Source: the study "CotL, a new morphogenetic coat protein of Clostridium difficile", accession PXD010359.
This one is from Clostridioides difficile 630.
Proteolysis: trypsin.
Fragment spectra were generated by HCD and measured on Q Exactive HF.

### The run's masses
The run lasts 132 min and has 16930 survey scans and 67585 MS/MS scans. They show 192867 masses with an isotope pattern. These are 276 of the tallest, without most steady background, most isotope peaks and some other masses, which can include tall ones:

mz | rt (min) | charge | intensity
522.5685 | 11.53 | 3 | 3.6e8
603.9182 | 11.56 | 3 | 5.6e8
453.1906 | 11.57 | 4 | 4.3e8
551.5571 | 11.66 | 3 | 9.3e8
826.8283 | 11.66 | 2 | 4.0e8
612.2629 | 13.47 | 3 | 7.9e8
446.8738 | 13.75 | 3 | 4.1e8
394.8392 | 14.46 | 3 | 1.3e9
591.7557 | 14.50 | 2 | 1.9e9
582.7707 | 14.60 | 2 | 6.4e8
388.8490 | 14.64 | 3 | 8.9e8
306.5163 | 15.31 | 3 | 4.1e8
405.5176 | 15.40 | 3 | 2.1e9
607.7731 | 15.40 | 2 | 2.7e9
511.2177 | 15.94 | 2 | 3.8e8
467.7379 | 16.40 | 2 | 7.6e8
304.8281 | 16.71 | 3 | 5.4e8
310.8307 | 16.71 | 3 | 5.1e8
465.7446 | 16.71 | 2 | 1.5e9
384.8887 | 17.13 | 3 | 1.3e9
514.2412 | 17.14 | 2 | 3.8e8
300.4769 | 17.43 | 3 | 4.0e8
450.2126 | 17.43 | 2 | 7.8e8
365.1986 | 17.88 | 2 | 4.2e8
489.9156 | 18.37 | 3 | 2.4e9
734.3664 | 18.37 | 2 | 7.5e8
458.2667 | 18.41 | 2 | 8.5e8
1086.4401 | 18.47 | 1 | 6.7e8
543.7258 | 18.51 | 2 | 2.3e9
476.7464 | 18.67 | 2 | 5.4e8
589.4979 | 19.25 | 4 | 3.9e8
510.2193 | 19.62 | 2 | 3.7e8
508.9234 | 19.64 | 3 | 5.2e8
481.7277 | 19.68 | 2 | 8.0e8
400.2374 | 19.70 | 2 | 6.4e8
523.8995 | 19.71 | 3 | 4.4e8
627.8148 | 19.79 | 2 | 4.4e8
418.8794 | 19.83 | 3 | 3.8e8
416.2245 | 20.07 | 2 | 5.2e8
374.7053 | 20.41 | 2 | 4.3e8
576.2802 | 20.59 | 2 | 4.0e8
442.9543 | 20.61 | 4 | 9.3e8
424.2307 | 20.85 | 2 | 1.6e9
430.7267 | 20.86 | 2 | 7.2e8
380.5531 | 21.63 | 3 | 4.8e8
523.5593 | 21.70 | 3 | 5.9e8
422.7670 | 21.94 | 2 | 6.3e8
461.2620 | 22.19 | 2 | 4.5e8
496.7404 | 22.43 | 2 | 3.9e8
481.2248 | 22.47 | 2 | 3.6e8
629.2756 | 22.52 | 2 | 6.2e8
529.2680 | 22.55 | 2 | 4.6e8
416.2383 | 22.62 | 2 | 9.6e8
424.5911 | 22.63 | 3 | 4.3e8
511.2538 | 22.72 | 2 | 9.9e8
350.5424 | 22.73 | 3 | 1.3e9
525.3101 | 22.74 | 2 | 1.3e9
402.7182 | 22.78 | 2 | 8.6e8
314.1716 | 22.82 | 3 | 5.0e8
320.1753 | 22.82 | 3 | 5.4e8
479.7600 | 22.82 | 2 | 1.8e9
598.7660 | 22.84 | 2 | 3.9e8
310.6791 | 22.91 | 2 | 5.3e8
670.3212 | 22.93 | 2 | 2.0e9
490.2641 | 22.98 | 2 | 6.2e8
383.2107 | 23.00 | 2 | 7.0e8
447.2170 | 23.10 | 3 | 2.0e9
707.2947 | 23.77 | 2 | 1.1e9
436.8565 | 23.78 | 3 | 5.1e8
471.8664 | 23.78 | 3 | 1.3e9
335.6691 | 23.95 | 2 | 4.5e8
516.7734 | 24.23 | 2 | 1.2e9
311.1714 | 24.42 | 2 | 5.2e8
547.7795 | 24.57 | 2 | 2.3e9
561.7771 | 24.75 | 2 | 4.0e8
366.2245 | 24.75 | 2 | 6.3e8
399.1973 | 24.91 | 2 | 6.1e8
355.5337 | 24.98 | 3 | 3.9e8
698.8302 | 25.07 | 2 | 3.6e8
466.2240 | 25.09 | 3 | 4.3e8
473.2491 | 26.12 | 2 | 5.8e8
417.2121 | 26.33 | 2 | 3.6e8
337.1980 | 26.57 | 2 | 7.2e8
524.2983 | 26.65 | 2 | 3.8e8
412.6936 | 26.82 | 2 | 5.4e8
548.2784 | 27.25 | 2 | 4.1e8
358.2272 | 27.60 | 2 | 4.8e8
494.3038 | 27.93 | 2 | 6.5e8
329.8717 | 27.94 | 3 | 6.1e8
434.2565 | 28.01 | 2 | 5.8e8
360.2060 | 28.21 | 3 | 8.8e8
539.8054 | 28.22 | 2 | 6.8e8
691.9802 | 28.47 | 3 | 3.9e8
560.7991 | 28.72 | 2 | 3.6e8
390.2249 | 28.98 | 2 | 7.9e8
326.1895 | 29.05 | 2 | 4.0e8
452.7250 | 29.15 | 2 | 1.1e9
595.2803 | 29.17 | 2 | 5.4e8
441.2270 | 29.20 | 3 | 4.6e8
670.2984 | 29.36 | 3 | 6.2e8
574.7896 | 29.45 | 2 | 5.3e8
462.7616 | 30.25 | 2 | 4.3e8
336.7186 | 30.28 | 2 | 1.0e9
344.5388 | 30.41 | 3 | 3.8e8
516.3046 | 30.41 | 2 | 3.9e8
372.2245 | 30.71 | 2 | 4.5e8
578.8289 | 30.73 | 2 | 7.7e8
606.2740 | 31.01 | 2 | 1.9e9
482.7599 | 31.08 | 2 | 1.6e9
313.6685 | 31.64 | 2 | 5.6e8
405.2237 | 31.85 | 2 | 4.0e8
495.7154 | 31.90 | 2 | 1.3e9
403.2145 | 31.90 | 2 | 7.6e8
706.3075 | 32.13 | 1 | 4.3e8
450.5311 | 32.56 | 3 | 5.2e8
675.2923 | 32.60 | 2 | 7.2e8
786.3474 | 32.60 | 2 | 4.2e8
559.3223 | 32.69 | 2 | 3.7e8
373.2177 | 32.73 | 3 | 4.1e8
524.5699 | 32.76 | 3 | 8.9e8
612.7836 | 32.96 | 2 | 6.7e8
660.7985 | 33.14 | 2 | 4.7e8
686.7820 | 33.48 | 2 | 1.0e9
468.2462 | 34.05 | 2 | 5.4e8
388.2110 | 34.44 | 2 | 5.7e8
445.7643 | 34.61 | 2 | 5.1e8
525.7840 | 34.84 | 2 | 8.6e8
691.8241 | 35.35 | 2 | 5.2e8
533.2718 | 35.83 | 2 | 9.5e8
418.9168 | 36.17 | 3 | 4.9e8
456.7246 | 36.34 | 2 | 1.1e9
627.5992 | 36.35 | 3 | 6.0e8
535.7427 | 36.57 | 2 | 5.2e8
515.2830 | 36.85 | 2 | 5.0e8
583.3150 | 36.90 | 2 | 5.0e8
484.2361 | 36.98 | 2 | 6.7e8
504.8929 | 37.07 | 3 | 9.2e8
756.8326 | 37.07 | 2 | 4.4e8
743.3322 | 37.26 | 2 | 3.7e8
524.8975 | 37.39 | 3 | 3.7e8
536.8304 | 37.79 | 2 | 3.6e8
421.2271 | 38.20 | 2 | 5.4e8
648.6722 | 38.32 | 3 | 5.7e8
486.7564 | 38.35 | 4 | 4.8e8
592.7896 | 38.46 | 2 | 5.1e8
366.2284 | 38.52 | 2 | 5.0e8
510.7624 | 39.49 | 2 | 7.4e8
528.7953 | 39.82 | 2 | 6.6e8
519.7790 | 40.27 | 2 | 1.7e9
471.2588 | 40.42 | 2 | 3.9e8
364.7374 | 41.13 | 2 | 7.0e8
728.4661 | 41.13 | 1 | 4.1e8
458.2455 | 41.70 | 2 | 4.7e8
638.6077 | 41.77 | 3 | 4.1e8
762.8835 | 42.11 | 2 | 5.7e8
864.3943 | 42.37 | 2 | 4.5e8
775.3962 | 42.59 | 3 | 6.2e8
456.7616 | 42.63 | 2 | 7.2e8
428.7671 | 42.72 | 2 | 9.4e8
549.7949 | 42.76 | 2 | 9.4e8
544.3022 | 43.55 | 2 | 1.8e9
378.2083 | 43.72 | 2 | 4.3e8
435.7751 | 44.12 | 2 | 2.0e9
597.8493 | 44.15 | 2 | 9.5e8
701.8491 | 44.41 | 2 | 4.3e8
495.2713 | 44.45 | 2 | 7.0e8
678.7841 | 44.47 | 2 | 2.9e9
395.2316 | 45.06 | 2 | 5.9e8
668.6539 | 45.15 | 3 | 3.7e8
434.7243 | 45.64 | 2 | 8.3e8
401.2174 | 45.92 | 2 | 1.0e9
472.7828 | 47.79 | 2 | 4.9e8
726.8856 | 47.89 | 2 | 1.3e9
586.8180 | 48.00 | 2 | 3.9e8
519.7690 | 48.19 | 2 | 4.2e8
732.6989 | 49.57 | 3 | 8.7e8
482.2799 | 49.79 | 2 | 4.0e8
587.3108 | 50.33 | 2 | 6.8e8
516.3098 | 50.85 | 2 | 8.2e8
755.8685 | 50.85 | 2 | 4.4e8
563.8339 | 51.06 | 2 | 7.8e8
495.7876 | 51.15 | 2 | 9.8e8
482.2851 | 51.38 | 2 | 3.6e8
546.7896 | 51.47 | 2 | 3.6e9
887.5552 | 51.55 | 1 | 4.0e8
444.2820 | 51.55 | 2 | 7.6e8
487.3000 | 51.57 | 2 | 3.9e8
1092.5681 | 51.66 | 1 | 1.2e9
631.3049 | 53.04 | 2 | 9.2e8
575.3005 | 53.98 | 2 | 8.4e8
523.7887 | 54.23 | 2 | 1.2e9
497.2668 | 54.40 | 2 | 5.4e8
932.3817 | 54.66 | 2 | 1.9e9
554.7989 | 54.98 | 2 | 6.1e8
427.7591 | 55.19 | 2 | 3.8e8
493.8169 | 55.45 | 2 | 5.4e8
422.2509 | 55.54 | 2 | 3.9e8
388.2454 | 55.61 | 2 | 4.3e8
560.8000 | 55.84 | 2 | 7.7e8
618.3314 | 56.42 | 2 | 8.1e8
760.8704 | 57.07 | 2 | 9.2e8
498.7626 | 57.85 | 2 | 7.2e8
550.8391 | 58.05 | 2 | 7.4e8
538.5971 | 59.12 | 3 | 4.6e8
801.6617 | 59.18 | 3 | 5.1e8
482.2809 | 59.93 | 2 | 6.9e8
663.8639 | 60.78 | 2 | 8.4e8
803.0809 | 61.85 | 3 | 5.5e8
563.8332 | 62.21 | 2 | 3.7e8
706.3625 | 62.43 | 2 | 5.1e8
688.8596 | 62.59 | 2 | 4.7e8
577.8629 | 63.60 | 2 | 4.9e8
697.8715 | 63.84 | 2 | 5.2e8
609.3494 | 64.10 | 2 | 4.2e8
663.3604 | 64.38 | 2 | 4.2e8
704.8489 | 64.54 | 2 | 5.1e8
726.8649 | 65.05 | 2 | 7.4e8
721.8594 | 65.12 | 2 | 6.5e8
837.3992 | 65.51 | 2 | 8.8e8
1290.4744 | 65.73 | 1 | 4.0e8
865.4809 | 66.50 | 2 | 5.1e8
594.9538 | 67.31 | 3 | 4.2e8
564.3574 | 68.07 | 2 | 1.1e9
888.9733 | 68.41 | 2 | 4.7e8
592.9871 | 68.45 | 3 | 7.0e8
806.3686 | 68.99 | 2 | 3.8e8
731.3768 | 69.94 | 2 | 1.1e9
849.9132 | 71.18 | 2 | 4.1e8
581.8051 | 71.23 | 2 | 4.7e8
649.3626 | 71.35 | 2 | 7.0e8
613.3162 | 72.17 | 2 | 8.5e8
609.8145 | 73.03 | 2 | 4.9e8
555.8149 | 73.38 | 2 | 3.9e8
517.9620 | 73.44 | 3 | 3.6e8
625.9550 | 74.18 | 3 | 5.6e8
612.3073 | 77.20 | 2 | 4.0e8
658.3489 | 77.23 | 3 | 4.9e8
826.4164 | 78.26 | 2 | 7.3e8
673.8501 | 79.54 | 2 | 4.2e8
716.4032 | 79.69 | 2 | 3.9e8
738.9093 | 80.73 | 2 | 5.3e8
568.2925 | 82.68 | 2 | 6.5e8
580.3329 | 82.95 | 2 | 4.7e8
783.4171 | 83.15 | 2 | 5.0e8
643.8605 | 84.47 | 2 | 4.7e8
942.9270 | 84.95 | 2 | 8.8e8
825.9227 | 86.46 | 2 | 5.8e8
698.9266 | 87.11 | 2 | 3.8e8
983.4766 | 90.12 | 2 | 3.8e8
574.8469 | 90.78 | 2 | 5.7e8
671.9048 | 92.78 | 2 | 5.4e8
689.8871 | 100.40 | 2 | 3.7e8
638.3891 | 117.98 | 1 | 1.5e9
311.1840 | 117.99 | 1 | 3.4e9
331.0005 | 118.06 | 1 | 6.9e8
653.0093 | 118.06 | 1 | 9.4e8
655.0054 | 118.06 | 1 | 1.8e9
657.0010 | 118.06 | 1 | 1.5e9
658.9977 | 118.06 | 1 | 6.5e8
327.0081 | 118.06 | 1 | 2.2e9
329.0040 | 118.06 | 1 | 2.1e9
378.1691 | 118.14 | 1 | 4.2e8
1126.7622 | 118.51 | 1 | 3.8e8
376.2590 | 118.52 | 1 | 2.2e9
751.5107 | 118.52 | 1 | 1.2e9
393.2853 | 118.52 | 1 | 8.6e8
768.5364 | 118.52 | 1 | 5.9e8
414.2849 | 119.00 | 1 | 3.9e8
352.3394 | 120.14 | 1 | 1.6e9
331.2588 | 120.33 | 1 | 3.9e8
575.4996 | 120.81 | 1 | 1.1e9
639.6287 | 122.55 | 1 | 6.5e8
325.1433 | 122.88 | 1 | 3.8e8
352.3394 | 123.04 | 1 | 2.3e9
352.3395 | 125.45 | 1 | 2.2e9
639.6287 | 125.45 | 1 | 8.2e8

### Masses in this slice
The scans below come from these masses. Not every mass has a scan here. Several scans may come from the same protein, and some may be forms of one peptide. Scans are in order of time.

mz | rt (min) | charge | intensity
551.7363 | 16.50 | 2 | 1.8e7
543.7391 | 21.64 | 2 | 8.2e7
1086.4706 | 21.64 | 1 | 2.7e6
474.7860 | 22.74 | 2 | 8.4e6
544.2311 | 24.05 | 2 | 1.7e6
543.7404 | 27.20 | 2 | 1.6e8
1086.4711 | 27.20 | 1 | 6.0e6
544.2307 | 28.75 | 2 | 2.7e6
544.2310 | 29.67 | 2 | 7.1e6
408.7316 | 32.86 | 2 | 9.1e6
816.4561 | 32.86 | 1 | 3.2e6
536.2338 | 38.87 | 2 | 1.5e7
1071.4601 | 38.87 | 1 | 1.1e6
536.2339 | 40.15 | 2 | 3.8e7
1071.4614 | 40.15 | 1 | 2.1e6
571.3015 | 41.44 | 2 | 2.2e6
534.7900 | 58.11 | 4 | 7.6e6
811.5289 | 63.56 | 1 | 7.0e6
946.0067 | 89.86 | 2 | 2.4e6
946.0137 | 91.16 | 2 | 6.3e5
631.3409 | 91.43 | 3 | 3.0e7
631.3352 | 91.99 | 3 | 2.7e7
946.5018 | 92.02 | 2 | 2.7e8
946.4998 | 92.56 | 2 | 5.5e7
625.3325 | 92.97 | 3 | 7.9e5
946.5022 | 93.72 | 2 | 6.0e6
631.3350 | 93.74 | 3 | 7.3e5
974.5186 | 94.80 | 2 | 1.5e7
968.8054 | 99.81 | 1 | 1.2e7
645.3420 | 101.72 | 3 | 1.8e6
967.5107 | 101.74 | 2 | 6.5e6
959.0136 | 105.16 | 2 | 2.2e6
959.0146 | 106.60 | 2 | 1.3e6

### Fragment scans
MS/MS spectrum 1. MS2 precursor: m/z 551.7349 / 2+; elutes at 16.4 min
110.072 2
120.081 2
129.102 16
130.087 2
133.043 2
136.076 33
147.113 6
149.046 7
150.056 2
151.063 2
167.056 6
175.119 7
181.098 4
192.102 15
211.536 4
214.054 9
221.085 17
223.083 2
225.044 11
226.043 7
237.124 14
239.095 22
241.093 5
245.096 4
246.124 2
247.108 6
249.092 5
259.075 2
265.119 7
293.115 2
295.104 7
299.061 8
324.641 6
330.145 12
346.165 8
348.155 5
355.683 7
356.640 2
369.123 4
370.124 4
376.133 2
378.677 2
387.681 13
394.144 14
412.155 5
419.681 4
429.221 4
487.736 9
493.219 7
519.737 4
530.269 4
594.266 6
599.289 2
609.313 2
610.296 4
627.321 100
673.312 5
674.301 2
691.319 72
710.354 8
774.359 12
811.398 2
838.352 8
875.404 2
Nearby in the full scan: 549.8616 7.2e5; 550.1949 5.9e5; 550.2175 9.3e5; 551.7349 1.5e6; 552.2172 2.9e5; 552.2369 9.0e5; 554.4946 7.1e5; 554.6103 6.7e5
Assigned peaks:
175.119 → y1 +R
493.219 → y4 +GNM[Oxidation]
594.266 → y5 +T
691.319 → y6 +P
346.165 → y6++
838.352 → y7 +M[Oxidation]
419.681 → y7++
265.119 → b2 +YT
412.155 → b3 +M[Oxidation]
429.221 → y4-CH4SO
530.269 → y5-CH4SO
627.321 → y6-CH4SO
673.312 → y6-H2O
774.359 → y7-CH4SO
387.681 → y7-CH4SO++
875.404 → y8-CH4SO
348.155 → b3-CH4SO
394.144 → b3-H2O
237.124 → a2
519.737 → prec-CH4SO++
136.076 → imm(Y)
Suggested sequence: YTM[Oxidation]PTGNM[Oxidation]R 99%

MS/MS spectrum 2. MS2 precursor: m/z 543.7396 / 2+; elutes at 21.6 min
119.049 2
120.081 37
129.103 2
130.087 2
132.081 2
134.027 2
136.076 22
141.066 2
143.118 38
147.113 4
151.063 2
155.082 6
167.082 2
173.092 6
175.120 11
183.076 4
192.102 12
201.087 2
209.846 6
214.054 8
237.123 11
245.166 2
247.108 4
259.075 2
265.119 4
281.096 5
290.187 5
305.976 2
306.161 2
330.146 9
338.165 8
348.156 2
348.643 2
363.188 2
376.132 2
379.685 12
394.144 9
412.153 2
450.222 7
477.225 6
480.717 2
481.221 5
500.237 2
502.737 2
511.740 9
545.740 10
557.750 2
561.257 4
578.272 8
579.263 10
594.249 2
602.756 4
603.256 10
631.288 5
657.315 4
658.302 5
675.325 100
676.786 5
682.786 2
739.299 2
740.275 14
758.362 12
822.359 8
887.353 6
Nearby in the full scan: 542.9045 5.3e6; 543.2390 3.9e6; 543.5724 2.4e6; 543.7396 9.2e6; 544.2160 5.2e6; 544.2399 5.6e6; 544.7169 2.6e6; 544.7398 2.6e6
Relative to scan 1, this peptide measures about 15.99 Da lighter. Shared peaks include scan 1's b2, b3 and y1. Shifted by that mass, divided by the ion's charge: scan 1's y4 to 477.225, y5 to 578.272, y6 to 675.325, y6++ to 338.165, y7 to 822.359.
Assigned peaks:
175.120 → y1 +R
306.161 → y2 +M
477.225 → y4 +GN
578.272 → y5 +T
675.325 → y6 +P
338.165 → y6++
822.359 → y7 +M[Oxidation]
265.119 → b2 +YT
412.153 → b3 +M[Oxidation]
657.315 → y6-H2O
658.302 → y6-NH3
758.362 → y7-CH4SO
247.108 → b2-H2O
348.156 → b3-CH4SO
394.144 → b3-H2O
237.123 → a2
511.740 → prec-CH4SO++
136.076 → imm(Y)
Suggested sequence: YTM[Oxidation]PTGNMR 99%

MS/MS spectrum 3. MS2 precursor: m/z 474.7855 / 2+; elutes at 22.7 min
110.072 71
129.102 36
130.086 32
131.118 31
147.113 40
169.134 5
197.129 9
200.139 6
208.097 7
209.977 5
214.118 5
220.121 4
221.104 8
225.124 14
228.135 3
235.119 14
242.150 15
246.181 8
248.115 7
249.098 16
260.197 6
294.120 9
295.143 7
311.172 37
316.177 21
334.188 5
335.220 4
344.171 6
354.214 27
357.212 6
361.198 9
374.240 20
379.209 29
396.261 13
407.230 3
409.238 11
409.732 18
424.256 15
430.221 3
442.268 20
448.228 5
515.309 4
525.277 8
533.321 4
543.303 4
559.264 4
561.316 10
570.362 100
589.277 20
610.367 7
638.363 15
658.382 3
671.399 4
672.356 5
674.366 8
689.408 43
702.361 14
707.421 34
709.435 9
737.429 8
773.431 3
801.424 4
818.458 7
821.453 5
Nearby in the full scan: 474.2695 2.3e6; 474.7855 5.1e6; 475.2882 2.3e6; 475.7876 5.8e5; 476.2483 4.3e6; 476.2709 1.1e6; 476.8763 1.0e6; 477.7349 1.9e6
Assigned peaks:
147.113 → y1 +K
260.197 → y2 +I
374.240 → y3 +N
570.362 → y5 +PV
707.421 → y6 +H
354.214 → y6++
242.150 → b2 +IQ
379.209 → b3 +H
129.102 → y1-H2O
130.086 → y1-NH3
357.212 → y3-NH3
818.458 → y7-NH3
409.732 → y7-NH3++
225.124 → b2-NH3
361.198 → b3-H2O
169.134 → internal PV-CO
197.129 → internal PV
200.139 → internal NI-CO
214.118 → internal VN
228.135 → internal NI
235.119 → internal HP
311.172 → internal PVN
334.188 → internal HPV
424.256 → internal PVNI
448.228 → internal HPVN
110.072 → imm(H)
Suggested sequence: IQHPVNIK 99%

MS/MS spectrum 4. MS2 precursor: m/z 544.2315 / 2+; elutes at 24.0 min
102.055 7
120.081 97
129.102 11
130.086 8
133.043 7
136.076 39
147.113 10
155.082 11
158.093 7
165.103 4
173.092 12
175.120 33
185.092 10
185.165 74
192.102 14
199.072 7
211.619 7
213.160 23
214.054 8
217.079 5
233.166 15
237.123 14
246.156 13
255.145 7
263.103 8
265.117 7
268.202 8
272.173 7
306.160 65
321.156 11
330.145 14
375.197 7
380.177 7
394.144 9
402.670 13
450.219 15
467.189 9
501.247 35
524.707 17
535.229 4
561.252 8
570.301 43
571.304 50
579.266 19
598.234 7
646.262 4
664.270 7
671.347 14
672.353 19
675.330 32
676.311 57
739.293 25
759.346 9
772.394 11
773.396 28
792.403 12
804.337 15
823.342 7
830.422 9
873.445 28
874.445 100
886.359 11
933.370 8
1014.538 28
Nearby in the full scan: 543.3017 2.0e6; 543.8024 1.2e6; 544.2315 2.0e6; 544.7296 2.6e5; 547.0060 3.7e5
Relative to scan 2, this peptide measures about 0.98 Da heavier. The peaks in common include that scan's b2, y1 and y2. Shifted by that mass: scan 2's y5 to 579.266, y6 to 676.311, y7 to 823.342.
Assigned peaks:
175.120 → y1 +R
306.160 → y2 +M
579.266 → y5 +TGN[Deamidated]
676.311 → y6 +P
823.342 → y7 +M[Oxidation]
265.117 → b2 +YT
158.093 → y1-NH3
561.252 → y5-H2O
330.145 → y6-NH3++
759.346 → y7-CH4SO
394.144 → b3-H2O
237.123 → a2
535.229 → prec-H2O++
136.076 → imm(Y)
Suggested sequence: YTM[Oxidation]PTGN[Deamidated]MR 98%

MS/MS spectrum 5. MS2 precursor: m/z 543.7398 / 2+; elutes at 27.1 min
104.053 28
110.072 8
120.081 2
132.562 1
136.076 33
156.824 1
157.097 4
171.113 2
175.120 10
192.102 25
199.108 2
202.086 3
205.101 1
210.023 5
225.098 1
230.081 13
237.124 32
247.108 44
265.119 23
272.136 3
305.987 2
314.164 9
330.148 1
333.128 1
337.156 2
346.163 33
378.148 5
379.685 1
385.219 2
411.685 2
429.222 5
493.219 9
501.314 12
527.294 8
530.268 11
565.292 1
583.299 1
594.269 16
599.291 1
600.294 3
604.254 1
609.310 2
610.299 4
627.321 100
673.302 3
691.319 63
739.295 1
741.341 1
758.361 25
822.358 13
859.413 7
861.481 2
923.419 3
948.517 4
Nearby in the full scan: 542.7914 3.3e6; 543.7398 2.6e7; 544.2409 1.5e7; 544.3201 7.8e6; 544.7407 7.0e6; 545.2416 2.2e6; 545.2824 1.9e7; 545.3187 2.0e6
The same precursor as scan 2, but 6 min later. A modification may sit on another residue here, which would move the fragments between the two sites. Recurring here: that scan's b2, y1 and y7.
Assigned peaks:
175.120 → y1 +R
691.319 → y6
346.163 → y6++
822.358 → y7 +M
411.685 → y7++
923.419 → y8 +T
265.119 → b2 +YT
493.219 → b4 +MP
594.269 → b5 +T
429.222 → y4-CH4SO
530.268 → y5-CH4SO
627.321 → y6-CH4SO
673.302 → y6-H2O
314.164 → y6-CH4SO++
337.156 → y6-H2O++
758.361 → y7-CH4SO
379.685 → y7-CH4SO++
859.413 → y8-CH4SO
247.108 → b2-H2O
378.148 → b3-H2O
237.124 → a2
171.113 → internal PT-CO
199.108 → internal PT
330.148 → internal TMP
104.053 → imm(M)
136.076 → imm(Y)
Suggested sequence: YTMPTGNM[Oxidation]R 99%

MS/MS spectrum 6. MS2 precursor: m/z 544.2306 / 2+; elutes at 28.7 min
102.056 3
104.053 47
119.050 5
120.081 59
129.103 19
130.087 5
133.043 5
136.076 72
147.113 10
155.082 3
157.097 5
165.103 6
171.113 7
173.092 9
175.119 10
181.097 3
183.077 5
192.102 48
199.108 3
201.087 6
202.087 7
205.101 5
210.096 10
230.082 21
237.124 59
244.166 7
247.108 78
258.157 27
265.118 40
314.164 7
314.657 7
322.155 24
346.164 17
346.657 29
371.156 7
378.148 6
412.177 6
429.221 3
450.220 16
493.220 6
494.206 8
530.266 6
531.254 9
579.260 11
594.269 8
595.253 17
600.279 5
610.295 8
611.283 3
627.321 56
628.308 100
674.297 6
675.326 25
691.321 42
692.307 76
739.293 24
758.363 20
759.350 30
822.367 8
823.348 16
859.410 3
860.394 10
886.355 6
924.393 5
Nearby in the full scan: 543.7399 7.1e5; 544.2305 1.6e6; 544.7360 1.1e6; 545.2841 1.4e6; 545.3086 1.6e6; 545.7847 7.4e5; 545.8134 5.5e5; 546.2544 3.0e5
Same precursor as scan 4, but 5 min later. A modification may sit on another residue here, which would move the fragments between the two sites. The peaks in common include that scan's b2, y1 and y7.
Assigned peaks:
175.119 → y1 +R
322.155 → y2 +M[Oxidation]
494.206 → y4 +GN[Deamidated]
595.253 → y5 +T
692.307 → y6 +P
346.657 → y6++
823.348 → y7 +M
412.177 → y7++
924.393 → y8 +T
265.118 → b2 +YT
493.220 → b4 +MP
594.269 → b5 +T
258.157 → y2-CH4SO
531.254 → y5-CH4SO
628.308 → y6-CH4SO
674.297 → y6-H2O
314.657 → y6-CH4SO++
759.350 → y7-CH4SO
860.394 → y8-CH4SO
247.108 → b2-H2O
378.148 → b3-H2O
237.124 → a2
171.113 → internal PT-CO
181.097 → internal PT-H2O
199.108 → internal PT
371.156 → internal PTGN[Deamidated]
104.053 → imm(M)
136.076 → imm(Y)
Suggested sequence: YTMPTGN[Deamidated]M[Oxidation]R 95%

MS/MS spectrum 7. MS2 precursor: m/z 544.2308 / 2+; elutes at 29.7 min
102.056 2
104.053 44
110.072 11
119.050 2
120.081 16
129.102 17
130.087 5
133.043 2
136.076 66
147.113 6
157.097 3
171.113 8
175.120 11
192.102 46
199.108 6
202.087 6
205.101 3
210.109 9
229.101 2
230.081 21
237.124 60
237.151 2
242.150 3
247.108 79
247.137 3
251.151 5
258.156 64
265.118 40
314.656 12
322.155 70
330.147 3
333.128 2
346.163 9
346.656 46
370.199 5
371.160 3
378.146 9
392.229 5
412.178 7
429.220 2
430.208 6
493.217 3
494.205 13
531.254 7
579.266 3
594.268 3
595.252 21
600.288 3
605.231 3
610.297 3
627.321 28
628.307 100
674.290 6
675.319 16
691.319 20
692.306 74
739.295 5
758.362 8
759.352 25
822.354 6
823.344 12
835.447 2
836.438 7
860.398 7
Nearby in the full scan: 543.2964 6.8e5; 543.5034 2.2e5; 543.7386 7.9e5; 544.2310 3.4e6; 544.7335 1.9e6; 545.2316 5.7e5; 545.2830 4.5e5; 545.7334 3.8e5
Same precursor as scan 6. Recurring here: scan 6's y1, y2, y4, y5, y6, y6++, y7 and y7++.
Assigned peaks:
175.120 → y1 +R
322.155 → y2 +M[Oxidation]
494.205 → y4 +GN[Deamidated]
595.252 → y5 +T
692.306 → y6 +P
346.656 → y6++
823.344 → y7 +M
412.178 → y7++
265.118 → b2 +YT
493.217 → b4 +MP
594.268 → b5 +T
258.156 → y2-CH4SO
430.208 → y4-CH4SO
531.254 → y5-CH4SO
628.307 → y6-CH4SO
674.290 → y6-H2O
314.656 → y6-CH4SO++
759.352 → y7-CH4SO
860.398 → y8-CH4SO
247.108 → b2-H2O
378.146 → b3-H2O
237.124 → a2
171.113 → internal PT-CO
199.108 → internal PT
229.101 → internal MP
330.147 → internal TMP
371.160 → internal PTGN[Deamidated]
104.053 → imm(M)
136.076 → imm(Y)
Suggested sequence: YTMPTGN[Deamidated]M[Oxidation]R 99%

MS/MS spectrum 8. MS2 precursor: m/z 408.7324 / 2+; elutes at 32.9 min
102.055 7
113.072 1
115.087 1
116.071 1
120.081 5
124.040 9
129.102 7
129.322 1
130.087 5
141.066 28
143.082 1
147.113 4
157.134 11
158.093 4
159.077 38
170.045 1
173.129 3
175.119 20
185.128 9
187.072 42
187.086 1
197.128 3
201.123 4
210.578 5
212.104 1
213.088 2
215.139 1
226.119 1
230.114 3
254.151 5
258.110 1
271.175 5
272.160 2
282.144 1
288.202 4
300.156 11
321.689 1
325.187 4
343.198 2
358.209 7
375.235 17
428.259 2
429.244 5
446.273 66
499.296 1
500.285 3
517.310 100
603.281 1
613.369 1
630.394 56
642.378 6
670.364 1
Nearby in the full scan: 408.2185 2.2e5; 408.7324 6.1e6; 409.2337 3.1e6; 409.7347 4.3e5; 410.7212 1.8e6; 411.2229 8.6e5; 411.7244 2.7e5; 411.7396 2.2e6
Assigned peaks:
175.119 → y1 +R
288.202 → y2 +L
375.235 → y3 +S
446.273 → y4 +A
517.310 → y5 +A
630.394 → y6 +L
187.072 → b2 +GE
300.156 → b3 +L
158.093 → y1-NH3
271.175 → y2-NH3
358.209 → y3-NH3
428.259 → y4-H2O
429.244 → y4-NH3
499.296 → y5-H2O
500.285 → y5-NH3
613.369 → y6-NH3
282.144 → b3-H2O
159.077 → a2
272.160 → a3
115.087 → internal AA-CO
143.082 → internal AA
157.134 → internal LA-CO
173.129 → internal SL-CO
185.128 → internal LA
201.123 → internal SL
212.104 → internal AAS-H2O
230.114 → internal AAS
343.198 → internal LAAS
102.055 → imm(E)
Suggested sequence: GELAASLR 99%

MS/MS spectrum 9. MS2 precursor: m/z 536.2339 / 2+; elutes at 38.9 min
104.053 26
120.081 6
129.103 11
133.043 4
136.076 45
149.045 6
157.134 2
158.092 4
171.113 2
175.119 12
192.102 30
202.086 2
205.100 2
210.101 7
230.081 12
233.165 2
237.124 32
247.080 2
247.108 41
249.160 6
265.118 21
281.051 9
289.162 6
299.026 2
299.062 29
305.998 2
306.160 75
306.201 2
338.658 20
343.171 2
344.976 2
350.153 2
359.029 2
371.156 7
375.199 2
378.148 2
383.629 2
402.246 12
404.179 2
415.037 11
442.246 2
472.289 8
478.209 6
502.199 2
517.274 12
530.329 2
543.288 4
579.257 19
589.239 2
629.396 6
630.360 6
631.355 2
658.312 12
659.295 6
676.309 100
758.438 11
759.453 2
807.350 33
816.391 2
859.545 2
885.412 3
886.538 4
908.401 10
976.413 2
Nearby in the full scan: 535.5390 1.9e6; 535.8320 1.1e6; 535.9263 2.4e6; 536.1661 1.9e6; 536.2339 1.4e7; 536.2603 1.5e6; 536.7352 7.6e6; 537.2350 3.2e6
Against scan 6, the neutral mass is about 15.99 Da lighter. The peaks in common include that scan's b2 and y1. Shifted by that mass, divided by the ion's charge: that scan's y2 to 306.160, y4 to 478.209, y5 to 579.257, y6 to 676.309, y6++ to 338.658.
Assigned peaks:
175.119 → y1 +R
306.160 → y2 +M
478.209 → y4 +GN[Deamidated]
579.257 → y5 +T
676.309 → y6 +P
338.658 → y6++
807.350 → y7 +M
404.179 → y7++
908.401 → y8 +T
265.118 → b2 +YT
158.092 → y1-NH3
247.108 → b2-H2O
378.148 → b3-H2O
237.124 → a2
371.156 → internal PTGN[Deamidated]
502.199 → internal PTGN[Deamidated]M
104.053 → imm(M)
136.076 → imm(Y)
Suggested sequence: YTMPTGN[Deamidated]MR 99%

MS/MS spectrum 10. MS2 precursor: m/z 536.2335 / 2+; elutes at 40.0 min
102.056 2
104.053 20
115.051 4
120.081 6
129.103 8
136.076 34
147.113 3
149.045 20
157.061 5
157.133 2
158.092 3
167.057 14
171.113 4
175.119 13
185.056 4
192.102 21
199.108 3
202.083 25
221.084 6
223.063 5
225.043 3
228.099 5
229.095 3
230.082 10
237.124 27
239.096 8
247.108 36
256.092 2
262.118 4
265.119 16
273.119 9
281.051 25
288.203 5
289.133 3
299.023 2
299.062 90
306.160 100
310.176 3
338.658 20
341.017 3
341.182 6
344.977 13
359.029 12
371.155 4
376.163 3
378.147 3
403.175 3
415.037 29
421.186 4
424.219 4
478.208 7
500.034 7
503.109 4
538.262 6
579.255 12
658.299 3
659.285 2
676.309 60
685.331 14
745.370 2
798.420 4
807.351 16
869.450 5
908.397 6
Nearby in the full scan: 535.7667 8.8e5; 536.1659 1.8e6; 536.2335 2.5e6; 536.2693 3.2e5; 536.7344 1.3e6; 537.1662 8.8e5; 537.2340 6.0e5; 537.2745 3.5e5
Same precursor as scan 9. Recurring here: that scan's y1, y2, y4, y5, y6, y6++, y7 and y8.
Assigned peaks:
175.119 → y1 +R
306.160 → y2 +M
421.186 → y3 +N[Deamidated]
478.208 → y4 +G
579.255 → y5 +T
676.309 → y6 +P
338.658 → y6++
807.351 → y7 +M
908.397 → y8 +T
265.119 → b2 +YT
158.092 → y1-NH3
289.133 → y2-NH3
403.175 → y3-H2O
658.299 → y6-H2O
659.285 → y6-NH3
247.108 → b2-H2O
378.147 → b3-H2O
237.124 → a2
171.113 → internal PT-CO
199.108 → internal PT
371.155 → internal PTGN[Deamidated]
104.053 → imm(M)
136.076 → imm(Y)
Suggested sequence: YTMPTGN[Deamidated]MR 99%

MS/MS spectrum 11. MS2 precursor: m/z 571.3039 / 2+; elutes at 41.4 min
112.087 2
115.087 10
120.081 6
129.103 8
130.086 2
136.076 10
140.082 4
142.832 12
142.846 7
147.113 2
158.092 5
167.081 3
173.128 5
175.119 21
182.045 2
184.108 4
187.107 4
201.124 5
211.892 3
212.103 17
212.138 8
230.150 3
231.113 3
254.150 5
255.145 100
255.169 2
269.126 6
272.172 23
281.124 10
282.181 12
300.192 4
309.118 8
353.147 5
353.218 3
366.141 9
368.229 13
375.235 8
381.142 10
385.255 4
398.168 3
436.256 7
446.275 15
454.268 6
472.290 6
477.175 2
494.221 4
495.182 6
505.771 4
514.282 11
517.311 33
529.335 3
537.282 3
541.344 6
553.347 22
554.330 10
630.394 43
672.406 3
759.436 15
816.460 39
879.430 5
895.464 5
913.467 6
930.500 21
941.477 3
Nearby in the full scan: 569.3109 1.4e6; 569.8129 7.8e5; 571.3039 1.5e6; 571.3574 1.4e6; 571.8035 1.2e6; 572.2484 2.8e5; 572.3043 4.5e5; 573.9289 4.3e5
Against scan 8, this peptide measures about 325.14 Da heavier. Shared peaks include that scan's y1, y3, y4, y5 and y6.
Assigned peaks:
175.119 → y1 +R
375.235 → y3 +SL
446.275 → y4 +A
517.311 → y5 +A
630.394 → y6 +L
759.436 → y7 +E
816.460 → y8 +G
930.500 → y9 +N
514.282 → y10++ +P
212.103 → b3 +GGP
158.092 → y1-NH3
913.467 → y9-NH3
505.771 → y10-NH3++
309.118 → b4-NH3
366.141 → b5-NH3
495.182 → b6-NH3
184.108 → a3
173.128 → internal SL-CO
201.124 → internal SL
269.126 → internal GPN
398.168 → internal PNGE
112.087 → imm(R-NH3)
Suggested sequence: GGPNGELAASLR 99%

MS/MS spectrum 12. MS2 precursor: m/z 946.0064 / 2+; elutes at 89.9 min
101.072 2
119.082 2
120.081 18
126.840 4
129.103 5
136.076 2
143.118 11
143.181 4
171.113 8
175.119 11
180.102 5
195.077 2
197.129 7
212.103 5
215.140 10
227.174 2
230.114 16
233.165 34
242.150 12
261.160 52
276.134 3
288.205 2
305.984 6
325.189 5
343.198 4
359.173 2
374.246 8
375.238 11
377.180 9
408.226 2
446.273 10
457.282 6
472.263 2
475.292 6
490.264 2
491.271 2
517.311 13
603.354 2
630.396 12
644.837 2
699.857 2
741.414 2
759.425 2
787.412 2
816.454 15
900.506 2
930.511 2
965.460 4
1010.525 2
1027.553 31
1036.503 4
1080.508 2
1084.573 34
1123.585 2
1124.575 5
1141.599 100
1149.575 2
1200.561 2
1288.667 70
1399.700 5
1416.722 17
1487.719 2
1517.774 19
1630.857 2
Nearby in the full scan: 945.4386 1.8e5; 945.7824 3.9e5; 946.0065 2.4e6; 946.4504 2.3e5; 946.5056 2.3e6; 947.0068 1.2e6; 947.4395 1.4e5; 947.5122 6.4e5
Against scan 11, the neutral mass is about 749.40 Da heavier. The peaks in common include scan 11's y1, y3, y4, y5, y6, y8 and y9.
Assigned peaks:
175.119 → y1 +R
288.205 → y2 +L
375.238 → y3 +S
446.273 → y4 +A
517.311 → y5 +A
630.396 → y6 +L
816.454 → y8 +GE
930.511 → y9 +N
1027.553 → y10 +P
1084.573 → y11 +G
1141.599 → y12 +G
1288.667 → y13 +F
644.837 → y13++
1416.722 → y14 +Q
1517.774 → y15 +T
1630.857 → y16 +I
261.160 → b2 +FL
374.246 → b3 +I
475.292 → b4 +T
603.354 → b5 +Q
1010.525 → y10-NH3
1123.585 → y12-H2O
1124.575 → y12-NH3
1399.700 → y14-NH3
699.857 → y14-H2O++
457.282 → b4-H2O
233.165 → a2
197.129 → internal IT-H2O
212.103 → internal PN
215.140 → internal IT
227.174 → internal LI
230.114 → internal TQ
276.134 → internal QF
325.189 → internal ITQ-H2O
343.198 → internal ITQ
359.173 → internal FGGP
377.180 → internal TQF
490.264 → internal ITQF
101.072 → imm(Q)
120.081 → imm(F)
Suggested sequence: FLITQFGGPNGELAASLR 99%

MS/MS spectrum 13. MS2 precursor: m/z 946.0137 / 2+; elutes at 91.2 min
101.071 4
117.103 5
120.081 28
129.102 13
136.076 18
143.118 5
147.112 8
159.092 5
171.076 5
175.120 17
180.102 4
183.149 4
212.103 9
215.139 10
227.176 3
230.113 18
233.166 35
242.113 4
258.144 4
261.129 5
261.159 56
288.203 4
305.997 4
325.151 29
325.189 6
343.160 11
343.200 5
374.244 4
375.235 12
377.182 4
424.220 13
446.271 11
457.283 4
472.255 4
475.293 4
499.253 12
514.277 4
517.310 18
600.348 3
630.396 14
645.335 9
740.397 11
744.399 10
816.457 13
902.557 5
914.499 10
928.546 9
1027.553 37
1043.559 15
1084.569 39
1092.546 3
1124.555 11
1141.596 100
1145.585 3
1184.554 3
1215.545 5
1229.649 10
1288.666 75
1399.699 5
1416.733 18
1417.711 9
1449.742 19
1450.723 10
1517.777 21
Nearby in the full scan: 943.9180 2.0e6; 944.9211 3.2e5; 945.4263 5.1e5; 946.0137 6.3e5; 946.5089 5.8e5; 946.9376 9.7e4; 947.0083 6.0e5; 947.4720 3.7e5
Same precursor as scan 12. Shared peaks include that scan's y6, y8, y10, y11, y12, y13, y14 and y15.
Assigned peaks:
175.120 → y1 +R
288.203 → y2 +L
375.235 → y3 +S
446.271 → y4 +A
517.310 → y5 +A
630.396 → y6 +L
816.457 → y8 +GE
1027.553 → y10 +PN
514.277 → y10++
1084.569 → y11 +G
1141.596 → y12 +G
1288.666 → y13 +F
1416.733 → y14 +Q
1517.777 → y15 +T
261.159 → b2 +FL
374.244 → b3 +I
475.293 → b4 +T
1399.699 → y14-NH3
457.283 → b4-H2O
233.166 → a2
212.103 → internal PN
215.139 → internal IT
227.176 → internal LI
230.113 → internal TQ
325.189 → internal ITQ-H2O
343.200 → internal ITQ
377.182 → internal TQF
101.071 → imm(Q)
120.081 → imm(F)
Suggested sequence: FLITQFGGPNGELAASLR 90%

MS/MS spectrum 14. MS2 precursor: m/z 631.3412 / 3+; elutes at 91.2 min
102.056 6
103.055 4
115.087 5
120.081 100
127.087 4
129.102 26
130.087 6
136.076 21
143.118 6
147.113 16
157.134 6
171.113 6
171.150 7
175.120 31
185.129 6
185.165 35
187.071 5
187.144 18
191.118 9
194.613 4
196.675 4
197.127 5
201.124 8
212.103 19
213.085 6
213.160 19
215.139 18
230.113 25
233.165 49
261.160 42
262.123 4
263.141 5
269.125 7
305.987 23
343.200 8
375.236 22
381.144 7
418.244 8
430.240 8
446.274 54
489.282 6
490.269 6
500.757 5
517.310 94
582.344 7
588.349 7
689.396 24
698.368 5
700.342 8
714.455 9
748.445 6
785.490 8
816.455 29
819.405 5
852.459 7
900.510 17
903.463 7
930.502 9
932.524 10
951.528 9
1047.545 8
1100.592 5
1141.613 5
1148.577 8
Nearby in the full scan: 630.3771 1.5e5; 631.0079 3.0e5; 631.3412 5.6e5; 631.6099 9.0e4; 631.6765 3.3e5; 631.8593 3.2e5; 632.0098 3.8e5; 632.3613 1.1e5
Assigned peaks:
175.120 → y1 +R
375.236 → y3 +SL
446.274 → y4 +A
517.310 → y5 +A
816.455 → y8 +GEL
930.502 → y9 +N
1141.613 → y12 +GGP
261.160 → b2 +FL
233.165 → a2
157.134 → internal LA-CO
185.129 → internal LA
187.071 → internal GE
187.144 → internal IT-CO
197.127 → internal IT-H2O
201.124 → internal SL
212.103 → internal PN
215.139 → internal IT
230.113 → internal TQ
269.125 → internal GPN
343.200 → internal ITQ
490.269 → internal ITQF
102.056 → imm(E)
120.081 → imm(F)
Suggested sequence: FLITQFGGPNGELAASLR picked at isotope +1 90%

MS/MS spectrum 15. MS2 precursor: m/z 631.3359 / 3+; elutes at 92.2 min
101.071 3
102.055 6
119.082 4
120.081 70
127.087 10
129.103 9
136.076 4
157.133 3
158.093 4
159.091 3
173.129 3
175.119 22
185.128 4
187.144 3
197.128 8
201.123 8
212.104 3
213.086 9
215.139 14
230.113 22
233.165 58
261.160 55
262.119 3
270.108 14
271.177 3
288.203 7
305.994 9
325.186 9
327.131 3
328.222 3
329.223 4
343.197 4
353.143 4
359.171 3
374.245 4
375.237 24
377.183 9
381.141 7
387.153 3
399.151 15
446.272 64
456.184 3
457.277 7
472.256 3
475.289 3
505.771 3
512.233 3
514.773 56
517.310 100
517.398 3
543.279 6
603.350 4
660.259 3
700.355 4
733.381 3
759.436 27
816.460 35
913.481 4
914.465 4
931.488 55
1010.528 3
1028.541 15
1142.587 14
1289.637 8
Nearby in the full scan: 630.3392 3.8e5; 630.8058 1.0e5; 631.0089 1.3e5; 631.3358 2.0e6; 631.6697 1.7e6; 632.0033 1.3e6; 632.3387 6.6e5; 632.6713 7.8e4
Compared with scan 13, this peptide measures about 0.97 Da heavier. Recurring here: that scan's b3, b4, y1, y2, y3, y4, y5 and y8. Moved by the same mass, divided by the ion's charge: scan 13's y10 to 1028.541, y10++ to 514.773, y12 to 1142.587, y13 to 1289.637.
Assigned peaks:
175.119 → y1 +R
288.203 → y2 +L
375.237 → y3 +S
446.272 → y4 +A
517.310 → y5 +A
759.436 → y7 +EL
816.460 → y8 +G
931.488 → y9 +N[Deamidated]
1028.541 → y10 +P
514.773 → y10++
543.279 → y11++ +G
1142.587 → y12 +G
1289.637 → y13 +F
261.160 → b2 +FL
374.245 → b3 +I
475.289 → b4 +T
603.350 → b5 +Q
158.093 → y1-NH3
271.177 → y2-NH3
913.481 → y9-H2O
914.465 → y9-NH3
1010.528 → y10-H2O
505.771 → y10-H2O++
700.355 → y14-H2O++
457.277 → b4-H2O
233.165 → a2
157.133 → internal LA-CO
173.129 → internal SL-CO
185.128 → internal LA
187.144 → internal IT-CO
197.128 → internal IT-H2O
201.123 → internal SL
212.104 → internal GGP
213.086 → internal PN[Deamidated]
215.139 → internal IT
230.113 → internal TQ
262.119 → internal FGG
270.108 → internal GPN[Deamidated]
325.186 → internal ITQ-H2O
327.131 → internal GGPN[Deamidated]
328.222 → internal LIT
343.197 → internal ITQ
359.171 → internal FGGP
377.183 → internal TQF
399.151 → internal PN[Deamidated]GE
512.233 → internal PN[Deamidated]GEL
101.071 → imm(Q)
102.055 → imm(E)
120.081 → imm(F)
Suggested sequence: FLITQFGGPN[Deamidated]GELAASLR 99%

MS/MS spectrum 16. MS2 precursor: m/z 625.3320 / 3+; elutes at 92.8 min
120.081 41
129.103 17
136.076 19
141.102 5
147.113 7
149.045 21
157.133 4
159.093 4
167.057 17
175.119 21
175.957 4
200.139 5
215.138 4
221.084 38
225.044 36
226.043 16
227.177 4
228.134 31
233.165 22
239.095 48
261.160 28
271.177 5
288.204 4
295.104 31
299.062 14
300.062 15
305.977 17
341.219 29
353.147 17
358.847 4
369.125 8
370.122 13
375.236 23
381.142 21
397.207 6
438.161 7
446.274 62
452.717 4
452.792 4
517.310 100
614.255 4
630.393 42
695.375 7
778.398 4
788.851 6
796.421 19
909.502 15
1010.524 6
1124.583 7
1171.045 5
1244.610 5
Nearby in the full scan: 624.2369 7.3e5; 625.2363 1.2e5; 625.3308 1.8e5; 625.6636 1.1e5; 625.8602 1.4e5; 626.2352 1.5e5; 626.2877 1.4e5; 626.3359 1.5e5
Compared with scan 12, the neutral mass is about 17.02 Da lighter. The peaks in common include scan 12's b2, y1, y2, y3, y4, y5 and y6. Shifted by that mass: scan 12's y10 to 1010.524, y12 to 1124.583.
Assigned peaks:
175.119 → y1 +R
288.204 → y2 +L
375.236 → y3 +S
446.274 → y4 +A
517.310 → y5 +A
630.393 → y6 +L
1010.524 → y10
1124.583 → y12 +GG
261.160 → b2 +FL
1244.610 → b12
271.177 → y2-NH3
233.165 → a2
215.138 → internal IT
227.177 → internal LI
381.142 → internal PN[Ammonia-loss]GE
120.081 → imm(F)
Suggested sequence: FLITQFGGPN[Ammonia-loss]GELAASLR 65%

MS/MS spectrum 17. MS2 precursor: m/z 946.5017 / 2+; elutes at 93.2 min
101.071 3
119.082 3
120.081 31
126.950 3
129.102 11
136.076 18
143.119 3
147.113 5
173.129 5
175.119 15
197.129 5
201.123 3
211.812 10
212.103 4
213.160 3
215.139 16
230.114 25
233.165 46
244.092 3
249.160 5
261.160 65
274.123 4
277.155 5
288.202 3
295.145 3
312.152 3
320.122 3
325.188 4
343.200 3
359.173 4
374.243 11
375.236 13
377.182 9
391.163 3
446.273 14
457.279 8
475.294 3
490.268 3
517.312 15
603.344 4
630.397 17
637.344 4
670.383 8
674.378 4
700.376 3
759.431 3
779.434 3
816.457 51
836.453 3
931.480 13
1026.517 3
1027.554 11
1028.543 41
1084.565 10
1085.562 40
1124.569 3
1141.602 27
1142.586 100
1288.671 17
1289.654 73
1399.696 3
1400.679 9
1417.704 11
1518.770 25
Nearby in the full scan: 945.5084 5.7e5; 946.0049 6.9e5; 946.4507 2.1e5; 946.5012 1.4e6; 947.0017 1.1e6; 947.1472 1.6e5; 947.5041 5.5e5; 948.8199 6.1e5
Same neutral mass as scan 15, at another charge. Shared peaks include scan 15's y4, y5, y7, y8, y9, y10, y12 and y13.
Assigned peaks:
175.119 → y1 +R
288.202 → y2 +L
375.236 → y3 +S
446.273 → y4 +A
517.312 → y5 +A
630.397 → y6 +L
759.431 → y7 +E
816.457 → y8 +G
931.480 → y9 +N[Deamidated]
1028.543 → y10 +P
1085.562 → y11 +G
1142.586 → y12 +G
1289.654 → y13 +F
1417.704 → y14 +Q
1518.770 → y15 +T
261.160 → b2 +FL
374.243 → b3 +I
475.294 → b4 +T
603.344 → b5 +Q
1124.569 → y12-H2O
1399.696 → y14-H2O
1400.679 → y14-NH3
457.279 → b4-H2O
233.165 → a2
173.129 → internal SL-CO
197.129 → internal IT-H2O
201.123 → internal SL
212.103 → internal GGP
215.139 → internal IT
230.114 → internal TQ
325.188 → internal ITQ-H2O
343.200 → internal ITQ
359.173 → internal FGGP
377.182 → internal TQF
490.268 → internal ITQF
101.071 → imm(Q)
120.081 → imm(F)
Suggested sequence: FLITQFGGPN[Deamidated]GELAASLR 99%

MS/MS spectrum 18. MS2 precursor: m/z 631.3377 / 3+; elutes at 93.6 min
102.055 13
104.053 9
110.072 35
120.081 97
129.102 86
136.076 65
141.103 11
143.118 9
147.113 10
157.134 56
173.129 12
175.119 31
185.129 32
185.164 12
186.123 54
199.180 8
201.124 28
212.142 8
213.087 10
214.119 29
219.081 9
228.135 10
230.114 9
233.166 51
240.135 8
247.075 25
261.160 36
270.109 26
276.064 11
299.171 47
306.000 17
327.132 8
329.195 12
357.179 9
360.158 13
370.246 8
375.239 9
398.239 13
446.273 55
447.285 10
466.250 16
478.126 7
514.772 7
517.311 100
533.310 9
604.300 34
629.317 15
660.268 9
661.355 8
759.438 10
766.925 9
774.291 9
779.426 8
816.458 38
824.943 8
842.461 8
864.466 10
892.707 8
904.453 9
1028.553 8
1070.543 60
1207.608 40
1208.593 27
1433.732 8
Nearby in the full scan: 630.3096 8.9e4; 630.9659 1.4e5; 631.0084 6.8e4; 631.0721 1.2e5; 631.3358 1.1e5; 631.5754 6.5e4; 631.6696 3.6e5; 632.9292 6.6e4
The same neutral mass as scan 17, in a different charge state and at about the same time. Shared peaks include scan 17's b2, y1, y3, y4, y5, y7, y8 and y10.
Assigned peaks:
175.119 → y1 +R
375.239 → y3 +SL
446.273 → y4 +A
517.311 → y5 +A
759.438 → y7 +EL
816.458 → y8 +G
466.250 → y9++ +N[Deamidated]
1028.553 → y10 +P
514.772 → y10++
261.160 → b2 +FL
864.466 → b8
233.166 → a2
230.114 → internal AAS
270.109 → internal GPN[Deamidated]
327.132 → internal GGPN[Deamidated]
102.055 → imm(E)
120.081 → imm(F)
Suggested sequence: FLITQFGGPN[Deamidated]GELAASLR 90%

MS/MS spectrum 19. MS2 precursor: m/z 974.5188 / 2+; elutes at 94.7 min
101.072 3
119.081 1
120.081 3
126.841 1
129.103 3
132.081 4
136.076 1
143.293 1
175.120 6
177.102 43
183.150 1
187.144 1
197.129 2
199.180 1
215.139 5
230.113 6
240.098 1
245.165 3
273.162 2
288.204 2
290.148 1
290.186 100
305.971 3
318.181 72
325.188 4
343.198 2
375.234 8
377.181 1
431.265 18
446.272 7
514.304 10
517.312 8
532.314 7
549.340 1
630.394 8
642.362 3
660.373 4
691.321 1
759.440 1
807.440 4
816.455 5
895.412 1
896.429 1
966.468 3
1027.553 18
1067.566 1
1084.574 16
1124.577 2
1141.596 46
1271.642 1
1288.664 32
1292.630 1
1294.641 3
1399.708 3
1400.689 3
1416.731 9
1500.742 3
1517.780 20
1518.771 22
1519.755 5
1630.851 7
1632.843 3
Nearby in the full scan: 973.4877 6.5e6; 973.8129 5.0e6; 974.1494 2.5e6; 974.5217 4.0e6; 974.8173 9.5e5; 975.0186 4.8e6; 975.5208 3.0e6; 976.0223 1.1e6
Against scan 13, the neutral mass is about 57.01 Da heavier. The peaks in common include scan 13's y6, y8, y10, y11, y12, y13, y14 and y15. Shifted by that mass: that scan's b3 to 431.265, b4 to 532.314.
Assigned peaks:
175.120 → y1 +R
288.204 → y2 +L
375.234 → y3 +S
446.272 → y4 +A
517.312 → y5 +A
630.394 → y6 +L
759.440 → y7 +E
816.455 → y8 +G
1027.553 → y10 +PN
1084.574 → y11 +G
1141.596 → y12 +G
1288.664 → y13 +F
1416.731 → y14 +Q
1517.780 → y15 +T
1630.851 → y16 +I
318.181 → b2 +[Carbamidomethyl]-FL
431.265 → b3 +I
532.314 → b4 +T
660.373 → b5 +Q
807.440 → b6 +F
1124.577 → y12-NH3
1271.642 → y13-NH3
1399.708 → y14-NH3
1500.742 → y15-NH3
514.304 → b4-H2O
642.362 → b5-H2O
177.102 → a1
290.186 → a2
187.144 → internal IT-CO
197.129 → internal IT-H2O
215.139 → internal IT
230.113 → internal TQ
325.188 → internal ITQ-H2O
343.198 → internal ITQ
377.181 → internal TQF
101.072 → imm(Q)
120.081 → imm(F)
1518.771 → y15 13C
Suggested sequence: [Carbamidomethyl]-FLITQFGGPNGELAASLR 70%

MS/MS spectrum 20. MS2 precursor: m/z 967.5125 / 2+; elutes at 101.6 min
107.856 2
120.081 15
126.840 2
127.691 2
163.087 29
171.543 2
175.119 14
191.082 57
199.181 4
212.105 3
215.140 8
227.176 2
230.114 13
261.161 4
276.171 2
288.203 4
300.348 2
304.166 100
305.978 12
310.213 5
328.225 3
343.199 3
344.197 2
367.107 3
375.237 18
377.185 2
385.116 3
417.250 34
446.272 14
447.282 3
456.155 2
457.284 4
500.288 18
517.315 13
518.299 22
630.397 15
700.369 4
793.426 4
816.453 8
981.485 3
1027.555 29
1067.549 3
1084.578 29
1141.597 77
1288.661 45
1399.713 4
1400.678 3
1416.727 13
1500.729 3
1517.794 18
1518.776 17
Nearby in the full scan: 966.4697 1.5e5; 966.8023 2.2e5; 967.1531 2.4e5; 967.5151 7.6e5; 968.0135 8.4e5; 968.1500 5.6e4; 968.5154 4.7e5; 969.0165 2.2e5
Against scan 13, the neutral mass is about 43.00 Da heavier. The peaks in common include that scan's y5, y6, y8, y10, y11, y12, y13 and y14. Shifted by that mass: that scan's b2 to 304.166, b3 to 417.250, b4 to 518.299.
Assigned peaks:
175.119 → y1 +R
288.203 → y2 +L
375.237 → y3 +S
446.272 → y4 +A
517.315 → y5 +A
630.397 → y6 +L
816.453 → y8 +GE
1027.555 → y10 +PN
1084.578 → y11 +G
1141.597 → y12 +G
1288.661 → y13 +F
1416.727 → y14 +Q
191.082 → b1 +[Carbamyl]-F
304.166 → b2 +L
417.250 → b3 +I
518.299 → b4 +T
793.426 → b6 +QF
1067.549 → y11-NH3
500.288 → b4-H2O
1399.713 → b13-H2O
1400.678 → b13-NH3
163.087 → a1
276.171 → a2
199.181 → internal LI-CO
212.105 → internal PN
215.140 → internal IT
227.176 → internal LI
230.114 → internal TQ
310.213 → internal LIT-H2O
328.225 → internal LIT
343.199 → internal ITQ
377.185 → internal TQF
120.081 → imm(F)
Suggested sequence: [Carbamyl]-FLITQFGGPNGELAASLR 90%

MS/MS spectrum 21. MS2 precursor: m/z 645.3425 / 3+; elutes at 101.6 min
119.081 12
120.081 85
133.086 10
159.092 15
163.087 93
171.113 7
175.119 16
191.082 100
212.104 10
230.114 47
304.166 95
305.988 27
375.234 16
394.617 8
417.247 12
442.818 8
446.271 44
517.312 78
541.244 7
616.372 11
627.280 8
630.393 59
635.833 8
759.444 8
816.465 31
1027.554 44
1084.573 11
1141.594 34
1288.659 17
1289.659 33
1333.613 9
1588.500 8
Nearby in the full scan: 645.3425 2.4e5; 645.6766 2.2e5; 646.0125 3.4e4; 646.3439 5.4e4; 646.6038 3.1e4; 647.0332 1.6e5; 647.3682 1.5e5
Same neutral mass as scan 20, in a different charge state and at about the same time. Shared peaks include that scan's y4, y5, y6, y8, y10, y11, y12 and y13.
Assigned peaks:
175.119 → y1 +R
375.234 → y3 +SL
446.271 → y4 +A
517.312 → y5 +A
630.393 → y6 +L
759.444 → y7 +E
816.465 → y8 +G
1027.554 → y10 +PN
1084.573 → y11 +G
1141.594 → y12 +G
1288.659 → y13 +F
191.082 → b1 +[Carbamyl]-F
304.166 → b2 +L
417.247 → b3 +I
635.833 → y13-H2O++
163.087 → a1
212.104 → internal PN
230.114 → internal TQ
120.081 → imm(F)
Suggested sequence: [Carbamyl]-FLITQFGGPNGELAASLR 90%

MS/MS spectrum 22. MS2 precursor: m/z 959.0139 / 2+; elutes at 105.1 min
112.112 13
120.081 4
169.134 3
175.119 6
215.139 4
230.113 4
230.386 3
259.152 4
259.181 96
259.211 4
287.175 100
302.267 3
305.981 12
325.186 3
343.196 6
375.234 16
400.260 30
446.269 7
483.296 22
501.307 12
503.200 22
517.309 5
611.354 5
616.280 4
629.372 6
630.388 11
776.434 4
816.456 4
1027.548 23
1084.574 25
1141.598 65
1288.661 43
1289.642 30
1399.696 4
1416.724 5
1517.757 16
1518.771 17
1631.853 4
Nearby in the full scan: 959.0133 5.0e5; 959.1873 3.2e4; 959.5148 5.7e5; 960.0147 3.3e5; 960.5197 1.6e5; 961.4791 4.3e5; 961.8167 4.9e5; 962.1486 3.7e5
Relative to scan 13, the neutral mass is about 26.00 Da heavier. The peaks in common include that scan's y6, y8, y10, y11, y12, y13, y14 and y15.
Assigned peaks:
175.119 → y1 +R
375.234 → y3 +SL
446.269 → y4 +A
517.309 → y5 +A
630.388 → y6 +L
816.456 → y8 +GE
1027.548 → y10 +PN
1084.574 → y11 +G
1141.598 → y12 +G
1288.661 → y13 +F
1416.724 → y14 +Q
1517.757 → y15 +T
287.175 → b2 +[Delta:H(2)C(2)]-FL
400.260 → b3 +I
501.307 → b4 +T
776.434 → b6 +QF
1399.696 → y14-NH3
483.296 → b4-H2O
611.354 → b5-H2O
259.181 → a2
215.139 → internal IT
230.113 → internal TQ
325.186 → internal ITQ-H2O
343.196 → internal ITQ
120.081 → imm(F)
1518.771 → y15 13C
Suggested sequence: [Delta:H(2)C(2)]-FLITQFGGPNGELAASLR 80%

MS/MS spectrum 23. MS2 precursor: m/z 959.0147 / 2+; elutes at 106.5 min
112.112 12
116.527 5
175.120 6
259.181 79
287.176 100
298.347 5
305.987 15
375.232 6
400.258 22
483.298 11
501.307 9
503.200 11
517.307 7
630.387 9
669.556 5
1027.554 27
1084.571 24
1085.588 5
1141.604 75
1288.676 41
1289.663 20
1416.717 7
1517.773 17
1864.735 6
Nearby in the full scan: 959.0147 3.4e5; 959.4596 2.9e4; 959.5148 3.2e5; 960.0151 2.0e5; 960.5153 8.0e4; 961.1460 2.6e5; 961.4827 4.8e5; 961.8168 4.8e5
Against scan 13, this peptide measures about 26.00 Da heavier. Shared peaks include that scan's y5, y6, y10, y11, y12, y13, y14 and y15. Moved by the same mass: that scan's b4 to 501.307.
Assigned peaks:
175.120 → y1 +R
375.232 → y3 +SL
517.307 → y5 +AA
630.387 → y6 +L
1027.554 → y10
1084.571 → y11 +G
1141.604 → y12 +G
1288.676 → y13 +F
1416.717 → y14 +Q
1517.773 → y15 +T
287.176 → b2 +[Delta:H(2)C(2)]-FL
400.258 → b3 +I
501.307 → b4 +T
483.298 → b4-H2O
259.181 → a2
Suggested sequence: [Delta:H(2)C(2)]-FLITQFGGPNGELAASLR 80%

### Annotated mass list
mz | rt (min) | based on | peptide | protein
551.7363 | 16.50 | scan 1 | YTM[Oxidation]PTGNM[Oxidation]R | cotD
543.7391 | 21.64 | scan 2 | YTM[Oxidation]PTGNMR | cotD
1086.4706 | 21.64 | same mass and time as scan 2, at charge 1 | YTM[Oxidation]PTGNMR | cotD
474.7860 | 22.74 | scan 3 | IQHPVNIK | cotD
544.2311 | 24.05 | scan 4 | YTM[Oxidation]PTGN[Deamidated]MR | cotD
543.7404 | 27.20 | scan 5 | YTMPTGNM[Oxidation]R | cotD
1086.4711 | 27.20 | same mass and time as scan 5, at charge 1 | YTMPTGNM[Oxidation]R | cotD
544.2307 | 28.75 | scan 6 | YTMPTGN[Deamidated]M[Oxidation]R | cotD
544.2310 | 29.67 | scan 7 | YTMPTGN[Deamidated]M[Oxidation]R | cotD
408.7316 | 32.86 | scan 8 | GELAASLR | cotD
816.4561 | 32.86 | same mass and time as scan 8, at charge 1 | GELAASLR | cotD
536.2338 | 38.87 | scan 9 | YTMPTGN[Deamidated]MR | cotD
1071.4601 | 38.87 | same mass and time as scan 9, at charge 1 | YTMPTGN[Deamidated]MR | cotD
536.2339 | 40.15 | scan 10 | YTMPTGN[Deamidated]MR | cotD
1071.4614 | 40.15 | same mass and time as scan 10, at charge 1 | YTMPTGN[Deamidated]MR | cotD
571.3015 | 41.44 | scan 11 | GGPNGELAASLR | cotD
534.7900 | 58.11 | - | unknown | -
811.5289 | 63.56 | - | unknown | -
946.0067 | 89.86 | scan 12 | FLITQFGGPNGELAASLR | cotD
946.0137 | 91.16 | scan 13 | FLITQFGGPNGELAASLR | cotD
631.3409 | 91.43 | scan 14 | FLITQFGGPNGELAASLR picked at isotope +1 | cotD
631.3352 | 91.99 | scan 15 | FLITQFGGPN[Deamidated]GELAASLR | cotD
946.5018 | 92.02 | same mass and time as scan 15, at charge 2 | FLITQFGGPN[Deamidated]GELAASLR | cotD
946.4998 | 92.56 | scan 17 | FLITQFGGPN[Deamidated]GELAASLR | cotD
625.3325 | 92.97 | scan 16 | FLITQFGGPN[Ammonia-loss]GELAASLR (uncertain) | cotD, if the peptide is right
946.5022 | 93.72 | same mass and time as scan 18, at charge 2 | FLITQFGGPN[Deamidated]GELAASLR | cotD
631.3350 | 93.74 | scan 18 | FLITQFGGPN[Deamidated]GELAASLR | cotD
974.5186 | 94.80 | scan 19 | [Carbamidomethyl]-FLITQFGGPNGELAASLR (uncertain) | cotD, if the peptide is right
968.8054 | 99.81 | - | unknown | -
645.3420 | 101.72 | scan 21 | [Carbamyl]-FLITQFGGPNGELAASLR | cotD
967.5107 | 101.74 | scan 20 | [Carbamyl]-FLITQFGGPNGELAASLR | cotD
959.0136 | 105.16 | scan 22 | [Delta:H(2)C(2)]-FLITQFGGPNGELAASLR (uncertain) | cotD, if the peptide is right
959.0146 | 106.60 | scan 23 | [Delta:H(2)C(2)]-FLITQFGGPNGELAASLR (uncertain) | cotD, if the peptide is right

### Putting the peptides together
- Scans 1, 2, 3, 4, 5, 6, 7, 8, 9, 10, 11, 12, 13, 14, 15, 17, 18, 20 and 21: 5 peptides of Spore coat protein, manganese catalase (cotD, Q181Y5). These scans cover residues 8-15, 24-41 and 47-55 of its 190 residues. Scans 16, 19, 22 and 23 may belong here too.